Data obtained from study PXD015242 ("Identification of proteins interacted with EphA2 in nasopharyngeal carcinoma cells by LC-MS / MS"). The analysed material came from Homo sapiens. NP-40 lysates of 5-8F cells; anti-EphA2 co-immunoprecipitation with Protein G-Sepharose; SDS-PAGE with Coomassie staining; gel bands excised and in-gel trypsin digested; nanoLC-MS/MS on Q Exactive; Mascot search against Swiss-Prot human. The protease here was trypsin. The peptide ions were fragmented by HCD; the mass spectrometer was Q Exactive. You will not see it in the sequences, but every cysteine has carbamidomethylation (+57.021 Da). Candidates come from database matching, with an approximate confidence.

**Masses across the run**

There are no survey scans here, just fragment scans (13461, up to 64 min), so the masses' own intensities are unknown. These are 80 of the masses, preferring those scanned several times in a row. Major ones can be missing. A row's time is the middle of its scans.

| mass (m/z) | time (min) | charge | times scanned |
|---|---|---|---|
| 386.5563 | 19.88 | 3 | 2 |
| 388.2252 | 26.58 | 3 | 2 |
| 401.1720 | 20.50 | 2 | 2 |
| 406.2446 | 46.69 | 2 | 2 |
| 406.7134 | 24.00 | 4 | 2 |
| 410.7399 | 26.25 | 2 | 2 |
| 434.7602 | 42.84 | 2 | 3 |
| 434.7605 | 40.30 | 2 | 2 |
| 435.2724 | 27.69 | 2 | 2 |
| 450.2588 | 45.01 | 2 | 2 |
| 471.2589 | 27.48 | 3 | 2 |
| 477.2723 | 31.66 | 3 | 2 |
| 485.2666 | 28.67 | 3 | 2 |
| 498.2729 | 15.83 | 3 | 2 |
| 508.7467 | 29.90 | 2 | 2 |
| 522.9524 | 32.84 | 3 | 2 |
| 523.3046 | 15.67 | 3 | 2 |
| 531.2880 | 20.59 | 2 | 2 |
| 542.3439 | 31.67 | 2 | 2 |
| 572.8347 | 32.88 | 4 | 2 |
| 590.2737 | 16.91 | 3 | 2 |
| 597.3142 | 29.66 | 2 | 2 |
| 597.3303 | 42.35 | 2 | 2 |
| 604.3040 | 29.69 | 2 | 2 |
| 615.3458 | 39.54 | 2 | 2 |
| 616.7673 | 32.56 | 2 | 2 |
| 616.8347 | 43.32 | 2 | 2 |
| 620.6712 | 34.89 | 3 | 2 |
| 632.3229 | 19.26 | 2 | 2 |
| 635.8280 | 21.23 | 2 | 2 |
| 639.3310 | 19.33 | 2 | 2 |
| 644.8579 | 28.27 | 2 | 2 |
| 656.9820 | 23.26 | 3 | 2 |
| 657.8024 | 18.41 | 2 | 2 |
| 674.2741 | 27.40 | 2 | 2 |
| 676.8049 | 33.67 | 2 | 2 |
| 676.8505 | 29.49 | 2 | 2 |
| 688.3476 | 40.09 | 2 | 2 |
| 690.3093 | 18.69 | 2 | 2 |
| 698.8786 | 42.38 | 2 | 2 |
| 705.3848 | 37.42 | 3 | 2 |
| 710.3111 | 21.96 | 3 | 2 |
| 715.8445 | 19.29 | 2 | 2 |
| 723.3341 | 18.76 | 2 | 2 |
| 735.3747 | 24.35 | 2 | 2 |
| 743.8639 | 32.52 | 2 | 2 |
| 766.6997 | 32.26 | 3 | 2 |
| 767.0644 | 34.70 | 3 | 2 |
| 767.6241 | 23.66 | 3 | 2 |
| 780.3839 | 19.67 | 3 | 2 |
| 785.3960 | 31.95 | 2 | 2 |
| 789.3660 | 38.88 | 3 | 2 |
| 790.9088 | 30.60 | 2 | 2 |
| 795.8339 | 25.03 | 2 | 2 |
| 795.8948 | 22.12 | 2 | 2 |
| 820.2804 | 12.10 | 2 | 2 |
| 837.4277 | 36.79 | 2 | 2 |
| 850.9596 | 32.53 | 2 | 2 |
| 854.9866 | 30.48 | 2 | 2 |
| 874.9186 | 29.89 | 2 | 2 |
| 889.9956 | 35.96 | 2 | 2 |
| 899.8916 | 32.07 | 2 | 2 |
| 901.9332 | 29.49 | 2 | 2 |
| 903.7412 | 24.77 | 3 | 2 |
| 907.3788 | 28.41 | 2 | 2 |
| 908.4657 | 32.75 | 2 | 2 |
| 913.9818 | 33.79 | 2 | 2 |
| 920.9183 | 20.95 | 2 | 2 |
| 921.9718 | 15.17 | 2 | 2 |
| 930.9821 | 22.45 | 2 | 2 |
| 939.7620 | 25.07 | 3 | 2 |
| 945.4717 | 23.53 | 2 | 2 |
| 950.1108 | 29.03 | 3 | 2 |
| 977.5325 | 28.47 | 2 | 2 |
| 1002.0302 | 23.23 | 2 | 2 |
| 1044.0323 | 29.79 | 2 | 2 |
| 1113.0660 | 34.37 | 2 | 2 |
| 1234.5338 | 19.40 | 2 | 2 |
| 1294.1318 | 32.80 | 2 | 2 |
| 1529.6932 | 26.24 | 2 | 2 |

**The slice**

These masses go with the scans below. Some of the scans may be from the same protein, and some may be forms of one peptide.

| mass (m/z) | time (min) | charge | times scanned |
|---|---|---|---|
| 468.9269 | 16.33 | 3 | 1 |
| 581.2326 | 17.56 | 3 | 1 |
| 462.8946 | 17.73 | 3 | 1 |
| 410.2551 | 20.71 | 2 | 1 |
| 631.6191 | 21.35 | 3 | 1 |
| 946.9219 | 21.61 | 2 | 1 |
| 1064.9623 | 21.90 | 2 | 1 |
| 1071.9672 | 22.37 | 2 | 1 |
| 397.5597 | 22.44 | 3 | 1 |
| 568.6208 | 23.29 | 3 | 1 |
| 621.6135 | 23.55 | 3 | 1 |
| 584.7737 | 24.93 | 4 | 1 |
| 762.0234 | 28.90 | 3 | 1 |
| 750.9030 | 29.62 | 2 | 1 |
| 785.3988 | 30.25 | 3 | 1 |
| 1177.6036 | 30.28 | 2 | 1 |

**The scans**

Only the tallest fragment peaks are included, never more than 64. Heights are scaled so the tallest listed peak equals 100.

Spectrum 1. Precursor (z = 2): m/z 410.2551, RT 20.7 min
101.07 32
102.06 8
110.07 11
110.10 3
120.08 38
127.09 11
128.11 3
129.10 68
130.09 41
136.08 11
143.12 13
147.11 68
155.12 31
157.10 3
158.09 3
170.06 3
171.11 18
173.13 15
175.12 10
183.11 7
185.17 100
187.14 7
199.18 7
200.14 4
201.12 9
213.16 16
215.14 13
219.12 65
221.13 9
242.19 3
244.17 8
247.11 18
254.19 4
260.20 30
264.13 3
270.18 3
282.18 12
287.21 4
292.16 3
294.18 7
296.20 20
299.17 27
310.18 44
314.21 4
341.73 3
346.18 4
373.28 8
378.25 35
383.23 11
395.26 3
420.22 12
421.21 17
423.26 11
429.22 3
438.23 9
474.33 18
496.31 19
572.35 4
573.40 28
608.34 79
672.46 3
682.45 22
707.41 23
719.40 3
Peptide candidates: {"M(ox)VLLSLK": 0.75, "M(ox)VLSLLK": 0.10}
From: Protein FAM135B (FAM135B, Q49AJ0), if the peptide is right
Peak assignments (top candidate): y1-H2O 129.10, y1-NH3 130.09, y1 147.11, b2-CH4SO 183.11, a2 219.12, y2-H2O 242.19, b2 247.11, y2 260.20, y5++ 287.21, b3-CH4SO 296.20, int LLS 314.21, precursor-CH4SO++ 378.25, b5-CH4SO 496.31, y5 573.40, y6 672.46

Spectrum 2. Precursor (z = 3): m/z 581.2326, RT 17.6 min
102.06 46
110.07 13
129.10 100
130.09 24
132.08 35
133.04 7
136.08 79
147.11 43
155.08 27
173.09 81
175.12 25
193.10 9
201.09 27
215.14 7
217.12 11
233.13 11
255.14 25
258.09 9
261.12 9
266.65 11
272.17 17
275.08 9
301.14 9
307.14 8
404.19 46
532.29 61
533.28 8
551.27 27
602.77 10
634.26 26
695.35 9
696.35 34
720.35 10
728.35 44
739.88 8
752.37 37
Peptide candidates: {"AENCPYM(ox)HGDFPCK": 0.90}
From: Zinc finger CCCH domain-containing protein 4 (ZC3H4, Q9UPT8)
Peak assignments: imm(E) 102.06, imm(H) 110.07, y1-H2O 129.10, y1-NH3 130.09, imm(C(cam)) 133.04, imm(Y) 136.08, y1 147.11, a2 173.09, b2 201.09, y2 307.14, y3 404.19, y4 551.27, y10++ 634.26

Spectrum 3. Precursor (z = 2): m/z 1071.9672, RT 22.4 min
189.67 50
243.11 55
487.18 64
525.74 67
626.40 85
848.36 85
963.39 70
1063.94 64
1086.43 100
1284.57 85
Peptide candidates: unassigned

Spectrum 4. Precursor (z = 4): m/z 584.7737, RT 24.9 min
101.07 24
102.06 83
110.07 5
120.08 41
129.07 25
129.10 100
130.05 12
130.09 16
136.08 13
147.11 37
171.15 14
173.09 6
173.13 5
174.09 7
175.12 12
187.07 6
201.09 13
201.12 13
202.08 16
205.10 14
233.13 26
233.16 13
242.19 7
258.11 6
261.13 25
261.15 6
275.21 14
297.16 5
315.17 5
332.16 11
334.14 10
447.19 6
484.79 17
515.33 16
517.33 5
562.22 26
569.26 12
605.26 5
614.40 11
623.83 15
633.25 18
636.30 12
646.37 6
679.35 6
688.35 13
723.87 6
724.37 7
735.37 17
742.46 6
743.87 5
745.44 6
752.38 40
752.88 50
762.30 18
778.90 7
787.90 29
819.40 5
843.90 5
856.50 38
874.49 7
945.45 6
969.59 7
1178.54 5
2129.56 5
Peptide candidates: {"M(ox)LADDAEAGAEDEKEVEELKK": 0.90}
From: Zinc finger CCCH domain-containing protein 4 (ZC3H4, Q9UPT8)
Peak assignments: imm(E) 102.06, y1-H2O 129.10, y1-NH3 130.09, y1 147.11, a2 233.13, int EAG 258.11, b2 261.13, y2 275.21, b3 332.16, b4 447.19, y4 517.33, b5 562.22, b6-CH4SO 569.26, a6 605.26, y10++ 623.83, b6 633.25, y5 646.37, y11-H2O++ 679.35, y11++ 688.35, y12++ 723.87, y12++ isotope 724.37, y13-NH3++ 743.87, y6 745.44, y13++ 752.38, y13++ isotope 752.88, b7 762.30, y14-H2O++ 778.90, y14++ 787.90, y15-NH3++ 843.90, y7 874.49, y17++ 945.45

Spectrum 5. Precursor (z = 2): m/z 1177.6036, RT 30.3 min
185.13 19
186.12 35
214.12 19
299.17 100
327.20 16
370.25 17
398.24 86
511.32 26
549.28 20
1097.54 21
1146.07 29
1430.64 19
Peptide candidates: {"AINVLLEGNPDTHSWEM(ox)VGKK": 0.60}
From: Ubiquitin-associated protein 2-like (UBAP2L, Q14157), if the peptide is right
Peak assignments: b2 185.13, int GK 186.12, int NV 214.12, b3 299.17, int INV 327.20, a4 370.25, b4 398.24, b5 511.32

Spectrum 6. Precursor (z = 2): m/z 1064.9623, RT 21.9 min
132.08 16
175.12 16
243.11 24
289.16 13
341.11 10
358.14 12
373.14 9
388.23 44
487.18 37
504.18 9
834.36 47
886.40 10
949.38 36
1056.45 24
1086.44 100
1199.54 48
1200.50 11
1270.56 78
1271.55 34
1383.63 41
Peptide candidates: {"NQDECVIALHDCNGDVNR": 0.99}
From: Ubiquitin-associated protein 2-like (UBAP2L, Q14157)
Peak assignments: y1 175.12, b2 243.11, y2 289.16, b3-NH3 341.11, b3 358.14, int QDE 373.14, y3 388.23, b4 487.18, y7 834.36, y15++ 886.40, y8 949.38, precursor-NH3++ 1056.45, y9 1086.44, y10 1199.54, y11 1270.56, y12 1383.63

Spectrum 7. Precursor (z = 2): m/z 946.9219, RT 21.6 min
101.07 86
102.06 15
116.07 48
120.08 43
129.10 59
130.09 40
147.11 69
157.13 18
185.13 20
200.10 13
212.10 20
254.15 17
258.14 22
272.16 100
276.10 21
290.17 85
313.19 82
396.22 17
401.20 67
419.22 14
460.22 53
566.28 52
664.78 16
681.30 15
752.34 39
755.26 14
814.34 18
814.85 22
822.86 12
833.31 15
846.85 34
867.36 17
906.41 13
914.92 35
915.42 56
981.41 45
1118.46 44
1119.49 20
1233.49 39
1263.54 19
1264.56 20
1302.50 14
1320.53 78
Peptide candidates: {"LAQM(ox)ISDHNDADFEE(me)K": 0.85}
From: Ubiquitin-associated protein 2-like (UBAP2L, Q14157)
Peak assignments: imm(Q) 101.07, imm(E) 102.06, imm(F) 120.08, y1-H2O 129.10, y1-NH3 130.09, y1 147.11, a2 157.13, b2 185.13, int AQ 200.10, y2-H2O 272.16, int QM(ox) 276.10, y2 290.17, b3 313.19, b4-CH4SO 396.22, y3-H2O 401.20, y3 419.22, b4 460.22, y4 566.28, y5 681.30, y6 752.34, y7 867.36, precursor-CH4SO++ 914.92, precursor-CH4SO++ isotope 915.42, y8 981.41, y9 1118.46, y10 1233.49, y11-H2O 1302.50, y11 1320.53

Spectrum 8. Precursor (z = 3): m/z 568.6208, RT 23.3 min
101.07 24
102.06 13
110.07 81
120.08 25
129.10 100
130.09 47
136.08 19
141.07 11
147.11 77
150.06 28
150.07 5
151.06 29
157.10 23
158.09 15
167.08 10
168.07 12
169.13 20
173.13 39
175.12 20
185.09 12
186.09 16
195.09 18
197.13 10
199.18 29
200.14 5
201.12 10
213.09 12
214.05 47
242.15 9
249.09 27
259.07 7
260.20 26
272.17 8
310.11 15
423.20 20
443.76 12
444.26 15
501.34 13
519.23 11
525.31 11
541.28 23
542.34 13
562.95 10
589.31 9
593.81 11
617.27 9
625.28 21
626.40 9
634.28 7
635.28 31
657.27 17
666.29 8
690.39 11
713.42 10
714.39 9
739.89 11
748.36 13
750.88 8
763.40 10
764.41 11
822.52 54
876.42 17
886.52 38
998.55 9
Peptide candidates: {"EM(ox)QLHREDFEIIK": 0.99}
From: Serine/threonine-protein kinase MRCK beta (CDC42BPB, Q9Y5S2)
Peak assignments: imm(Q) 101.07, a1 102.06, imm(H) 110.07, imm(F) 120.08, y1-H2O 129.10, y1-NH3 130.09, y1 147.11, b2-CH4SO 213.09, a2 249.09, b2-H2O 259.07, y2 260.20, b8-H2O++ 519.23, precursor-NH3+++ 562.95, y9++ 593.81, b10-H2O++ 657.27, b10++ 666.29, y11++ 714.39

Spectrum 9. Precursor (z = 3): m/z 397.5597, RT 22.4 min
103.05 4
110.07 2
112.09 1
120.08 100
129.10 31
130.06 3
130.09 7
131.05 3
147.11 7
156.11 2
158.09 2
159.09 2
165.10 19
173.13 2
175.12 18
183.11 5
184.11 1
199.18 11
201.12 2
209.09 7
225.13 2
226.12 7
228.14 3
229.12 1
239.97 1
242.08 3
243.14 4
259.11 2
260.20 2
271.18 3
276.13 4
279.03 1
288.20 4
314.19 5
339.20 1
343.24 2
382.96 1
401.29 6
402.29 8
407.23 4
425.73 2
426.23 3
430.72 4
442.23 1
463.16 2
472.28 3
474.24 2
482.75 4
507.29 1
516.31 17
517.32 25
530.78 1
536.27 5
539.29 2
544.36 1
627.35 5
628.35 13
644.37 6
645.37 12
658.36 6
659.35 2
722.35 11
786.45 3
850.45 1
Peptide candidates: {"ILNKWEM(ox)LK": 0.90}
From: Serine/threonine-protein kinase MRCK beta (CDC42BPB, Q9Y5S2) (or a close relative)
Peak assignments: y1-H2O 129.10, y1-NH3 130.09, y1 147.11, imm(W) 159.09, a2 199.18, y2 260.20, y3-CH4SO 343.24, y3 407.23, y6++ 425.73, y4-CH4SO 472.28, y7-NH3++ 474.24, y7++ 482.75, y8-CH4SO++ 507.29, y8-NH3++ 530.78, y4 536.27, y8++ 539.29, y5-CH4SO 658.36, y5 722.35, y6-CH4SO 786.45, y6 850.45

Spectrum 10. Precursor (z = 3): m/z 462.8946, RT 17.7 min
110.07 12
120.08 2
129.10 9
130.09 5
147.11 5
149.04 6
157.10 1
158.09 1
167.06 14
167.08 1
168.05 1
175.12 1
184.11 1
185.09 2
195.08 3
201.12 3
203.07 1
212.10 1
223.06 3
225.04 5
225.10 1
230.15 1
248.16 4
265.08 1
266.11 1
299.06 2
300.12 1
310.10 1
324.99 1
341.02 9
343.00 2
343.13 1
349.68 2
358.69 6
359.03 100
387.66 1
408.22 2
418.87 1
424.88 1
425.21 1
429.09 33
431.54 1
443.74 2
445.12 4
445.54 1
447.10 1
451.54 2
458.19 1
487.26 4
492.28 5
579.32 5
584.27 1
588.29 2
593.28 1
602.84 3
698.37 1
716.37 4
Peptide candidates: {"NPSDSAVHSPFTK": 0.99}
From: Ubiquitin-associated protein 2-like (UBAP2L, Q14157)
Peak assignments: imm(H) 110.07, imm(F) 120.08, y1-H2O 129.10, y1-NH3 130.09, y1 147.11, a2 184.11, b2-NH3 195.08, b2 212.10, y2-H2O 230.15, y2 248.16, int PSD 300.12, y6-H2O++ 349.68, y6++ 358.69, y7++ 408.22, y12+++ 424.88, y12+++ isotope 425.21, y8++ 443.74, int PSDSA 458.19, y9++ 487.26, y4 492.28, y5 579.32, y11++ 588.29, y6-H2O 698.37, y6 716.37

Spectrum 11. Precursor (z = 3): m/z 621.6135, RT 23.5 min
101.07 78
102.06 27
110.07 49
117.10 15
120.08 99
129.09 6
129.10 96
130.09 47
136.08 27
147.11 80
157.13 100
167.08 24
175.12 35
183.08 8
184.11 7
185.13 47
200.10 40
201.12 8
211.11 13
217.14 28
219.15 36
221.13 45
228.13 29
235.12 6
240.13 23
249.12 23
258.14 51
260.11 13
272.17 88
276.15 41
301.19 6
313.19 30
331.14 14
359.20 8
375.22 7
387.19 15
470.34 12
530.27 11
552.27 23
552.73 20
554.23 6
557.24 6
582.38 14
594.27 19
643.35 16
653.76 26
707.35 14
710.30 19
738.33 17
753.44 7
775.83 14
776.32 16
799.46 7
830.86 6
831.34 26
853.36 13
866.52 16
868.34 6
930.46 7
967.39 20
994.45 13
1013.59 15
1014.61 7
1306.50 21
Compared with scan 7, this peptide measures about 30.01 Da lighter. Shared peaks include scan 7's b2, b3 and y1.
Peptide candidates: {"LAQMISDHNDADFEEK": 0.99}
From: Ubiquitin-associated protein 2-like (UBAP2L, Q14157)
Peak assignments: imm(Q) 101.07, imm(E) 102.06, imm(H) 110.07, imm(F) 120.08, y1-H2O 129.10, y1-NH3 130.09, y1 147.11, a2 157.13, b2 185.13, int AQ 200.10, int IS 201.12, y2-H2O 258.14, int QM 260.11, y2 276.15, b3 313.19, int AQM 331.14, y3-H2O 387.19, y4 552.27, y9++ 552.73, y11++ 653.76, y12++ 710.30, y6 738.33, y13++ 775.83, y13++ isotope 776.32, y14-H2O++ 830.86, y14-NH3++ 831.34, y7 853.36, y8 967.39, y11 1306.50

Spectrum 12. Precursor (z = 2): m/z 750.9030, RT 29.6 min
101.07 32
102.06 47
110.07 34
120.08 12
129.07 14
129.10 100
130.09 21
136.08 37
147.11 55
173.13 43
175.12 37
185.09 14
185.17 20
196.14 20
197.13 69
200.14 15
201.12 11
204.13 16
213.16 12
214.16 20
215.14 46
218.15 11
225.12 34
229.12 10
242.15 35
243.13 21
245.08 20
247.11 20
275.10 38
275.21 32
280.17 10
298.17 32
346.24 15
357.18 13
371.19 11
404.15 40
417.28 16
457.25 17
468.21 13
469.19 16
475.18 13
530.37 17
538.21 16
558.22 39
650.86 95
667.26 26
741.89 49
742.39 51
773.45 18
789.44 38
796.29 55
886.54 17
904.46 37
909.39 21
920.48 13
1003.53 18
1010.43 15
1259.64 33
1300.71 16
Peptide candidates: {"QLEDELQDLAAKK": 0.99}
From: Serine/threonine-protein kinase MRCK beta (CDC42BPB, Q9Y5S2)
Peak assignments: a1 101.07, imm(E) 102.06, y1-H2O 129.10, y1-NH3 130.09, y1 147.11, a2 214.16, b2-NH3 225.12, b2 242.15, y2 275.21, y3 346.24, int LQD 357.18, b3 371.19, y4 417.28, b4-H2O 468.21, b4-NH3 469.19, y5 530.37, precursor-H2O++ 741.89, precursor-NH3++ 742.39, y7 773.45, y8 886.54, y11 1259.64

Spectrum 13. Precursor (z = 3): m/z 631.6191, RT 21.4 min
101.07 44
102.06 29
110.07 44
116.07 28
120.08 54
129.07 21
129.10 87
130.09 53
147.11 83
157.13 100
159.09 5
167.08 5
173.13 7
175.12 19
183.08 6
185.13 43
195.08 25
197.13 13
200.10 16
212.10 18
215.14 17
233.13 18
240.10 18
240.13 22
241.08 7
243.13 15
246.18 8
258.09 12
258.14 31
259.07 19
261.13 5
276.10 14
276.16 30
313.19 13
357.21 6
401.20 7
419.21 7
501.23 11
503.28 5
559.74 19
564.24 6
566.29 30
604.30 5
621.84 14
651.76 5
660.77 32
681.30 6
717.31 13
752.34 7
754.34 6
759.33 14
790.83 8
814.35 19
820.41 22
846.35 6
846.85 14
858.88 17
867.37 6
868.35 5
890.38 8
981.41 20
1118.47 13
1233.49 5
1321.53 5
The same neutral mass as scan 7, at another charge and at about the same time. A modification may sit on another residue here, which would move the fragments between the two sites. Recurring here: that scan's y3, y4, y5, y6, y7, y8, y9 and y10.
Peptide candidates: {"LAQM(ox)ISDHNDADFE(me)EK": 0.90}
From: Ubiquitin-associated protein 2-like (UBAP2L, Q14157)
Peak assignments: imm(Q) 101.07, imm(E) 102.06, imm(H) 110.07, imm(F) 120.08, y1-H2O 129.10, y1-NH3 130.09, y1 147.11, a2 157.13, b2 185.13, int AQ 200.10, int M(ox)I-CO 233.13, y2-H2O 258.14, int M(ox)I 261.13, int QM(ox) 276.10, y2 276.16, b3 313.19, y3-H2O 401.20, y3 419.21, y9++ 559.74, y4 566.29, y11-H2O++ 651.76, y11++ 660.77, y5 681.30, y12++ 717.31, y6 752.34, y13++ 790.83, y14-NH3++ 846.35, y7 867.37, y15++ 890.38, y8 981.41, y9 1118.47, y10 1233.49

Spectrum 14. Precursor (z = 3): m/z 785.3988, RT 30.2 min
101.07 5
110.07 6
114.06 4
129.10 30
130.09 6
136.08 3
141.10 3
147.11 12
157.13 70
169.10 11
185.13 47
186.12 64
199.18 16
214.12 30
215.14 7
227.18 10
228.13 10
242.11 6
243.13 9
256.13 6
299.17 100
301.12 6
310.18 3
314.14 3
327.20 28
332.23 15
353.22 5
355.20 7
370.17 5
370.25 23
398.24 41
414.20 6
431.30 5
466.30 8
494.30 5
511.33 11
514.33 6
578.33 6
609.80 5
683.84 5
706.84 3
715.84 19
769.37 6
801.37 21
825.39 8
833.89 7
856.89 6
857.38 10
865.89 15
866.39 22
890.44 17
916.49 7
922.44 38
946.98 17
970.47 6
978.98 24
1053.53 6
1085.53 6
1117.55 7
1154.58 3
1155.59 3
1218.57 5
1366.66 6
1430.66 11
Peptide candidates: {"AINVLLEGNPDTHSWEM(ox)VGKK": 0.99}
From: Ubiquitin-associated protein 2-like (UBAP2L, Q14157)
Peak assignments: imm(H) 110.07, y1-H2O 129.10, y1-NH3 130.09, y1 147.11, a2 157.13, b2 185.13, int GK 186.12, int LL-CO 199.18, int NV 214.12, int LE-CO 215.14, int LL 227.18, int IN 228.13, int LE 243.13, b3 299.17, int EGN 301.12, int PDT 314.14, int INV 327.20, y3 332.23, a4 370.25, b4 398.24, int LEGN 414.20, y4 431.30, b5-NH3 494.30, b5 511.33, y5-CH4SO 514.33, y10++ 609.80, y12-CH4SO++ 683.84, y12-H2O++ 706.84, y12++ 715.84, y14-CH4SO++ 769.37, y14++ 801.37, y15-CH4SO++ 833.89, y15-H2O++ 856.89, y15-NH3++ 857.38, y15++ 865.89, y15++ isotope 866.39, y16-CH4SO++ 890.44, y8-CH4SO 916.49, y16++ 922.44, y17-CH4SO++ 946.98, y17-NH3++ 970.47, y17++ 978.98, y19-CH4SO++ 1053.53, y19++ 1085.53, y9 1117.55, y12 1430.66

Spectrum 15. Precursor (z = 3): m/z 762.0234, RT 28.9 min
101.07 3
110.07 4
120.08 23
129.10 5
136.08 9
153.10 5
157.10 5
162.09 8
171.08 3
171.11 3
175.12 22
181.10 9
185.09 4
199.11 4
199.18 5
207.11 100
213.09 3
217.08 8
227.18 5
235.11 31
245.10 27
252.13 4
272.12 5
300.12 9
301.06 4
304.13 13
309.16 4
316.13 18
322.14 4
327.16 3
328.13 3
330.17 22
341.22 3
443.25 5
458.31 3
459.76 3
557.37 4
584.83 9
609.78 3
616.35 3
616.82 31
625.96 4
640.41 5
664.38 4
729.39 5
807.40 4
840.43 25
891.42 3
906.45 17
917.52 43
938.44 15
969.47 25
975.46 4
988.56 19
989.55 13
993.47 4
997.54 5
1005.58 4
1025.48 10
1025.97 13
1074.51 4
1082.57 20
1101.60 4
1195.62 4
Peptide candidates: {"SFSSPTQCSHCTSLM(ox)VGLIR": 0.90}
From: Serine/threonine-protein kinase MRCK beta (CDC42BPB, Q9Y5S2)
Peak assignments: imm(Q) 101.07, imm(H) 110.07, imm(F) 120.08, y1 175.12, a2 207.11, b2 235.11, int SSP 272.12, b3-H2O 304.13, int PTQ-H2O 309.16, b3 322.14, int PTQ 327.16, y4 458.31, y5 557.37, y6-CH4SO 640.41, y16-CH4SO++ 906.45, y16++ 938.44, y9-NH3 988.56, y9 1005.58, y18++ 1025.48

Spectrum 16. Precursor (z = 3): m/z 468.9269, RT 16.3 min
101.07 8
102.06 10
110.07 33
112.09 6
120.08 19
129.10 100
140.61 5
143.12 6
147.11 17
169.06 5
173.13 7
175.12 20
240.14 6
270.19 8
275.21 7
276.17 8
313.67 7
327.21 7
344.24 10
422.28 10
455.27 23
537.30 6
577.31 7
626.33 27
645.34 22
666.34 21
Peptide candidates: {"RLGQNGIEDFKK": 0.99}
From: Serine/threonine-protein kinase MRCK beta (CDC42BPB, Q9Y5S2) (or a close relative)
Peak assignments: imm(Q) 101.07, imm(E) 102.06, imm(R-NH3) 112.09, imm(F) 120.08, y1-H2O 129.10, y1 147.11, b2 270.19, y2 275.21, b6++ 313.67, b3 327.21, y3 422.28, b4 455.27, y4 537.30, b6 626.33, y5 666.34

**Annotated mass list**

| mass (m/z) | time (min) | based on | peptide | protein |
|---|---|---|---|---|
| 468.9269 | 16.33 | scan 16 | RLGQNGIEDFKK | CDC42BPB (or a close relative) |
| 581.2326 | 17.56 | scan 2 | AENCPYM(ox)HGDFPCK | ZC3H4 |
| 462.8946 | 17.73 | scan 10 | NPSDSAVHSPFTK | UBAP2L |
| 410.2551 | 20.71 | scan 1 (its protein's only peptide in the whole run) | M(ox)VLLSLK (uncertain) | FAM135B, if the peptide is right (rests on one peptide) |
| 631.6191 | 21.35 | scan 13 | LAQM(ox)ISDHNDADFE(me)EK | UBAP2L |
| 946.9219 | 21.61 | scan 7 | LAQM(ox)ISDHNDADFEE(me)K | UBAP2L |
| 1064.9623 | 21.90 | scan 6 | NQDECVIALHDCNGDVNR | UBAP2L |
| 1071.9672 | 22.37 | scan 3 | not assigned | - |
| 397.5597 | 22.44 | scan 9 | ILNKWEM(ox)LK | CDC42BPB (or a close relative) |
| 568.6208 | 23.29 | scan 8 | EM(ox)QLHREDFEIIK | CDC42BPB |
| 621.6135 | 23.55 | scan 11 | LAQMISDHNDADFEEK | UBAP2L |
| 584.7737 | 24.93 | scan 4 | M(ox)LADDAEAGAEDEKEVEELKK | ZC3H4 |
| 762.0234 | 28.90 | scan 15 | SFSSPTQCSHCTSLM(ox)VGLIR | CDC42BPB |
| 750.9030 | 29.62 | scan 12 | QLEDELQDLAAKK | CDC42BPB |
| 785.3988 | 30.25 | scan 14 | AINVLLEGNPDTHSWEM(ox)VGKK | UBAP2L |
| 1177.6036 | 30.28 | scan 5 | AINVLLEGNPDTHSWEM(ox)VGKK (uncertain) | UBAP2L, if the peptide is right |

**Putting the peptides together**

- Scans 2 and 4: 2 peptides of Zinc finger CCCH domain-containing protein 4 (ZC3H4, Q9UPT8). These scans cover residues 436-449 and 481-501 of its 1303 residues.
- Scans 6, 7, 10, 11, 13 and 14: 4 peptides of Ubiquitin-associated protein 2-like (UBAP2L, Q14157). These scans cover residues 38-53, 64-102 and 408-420 of its 1087 residues. Scan 5 may belong here too.
- Scans 8, 9, 12, 15 and 16: 5 peptides of Serine/threonine-protein kinase MRCK beta (CDC42BPB, Q9Y5S2). These scans cover residues 68-80, 106-114, 327-338, 796-808 and 1032-1051 of its 1711 residues. 2 of the peptides could also come from a close relative.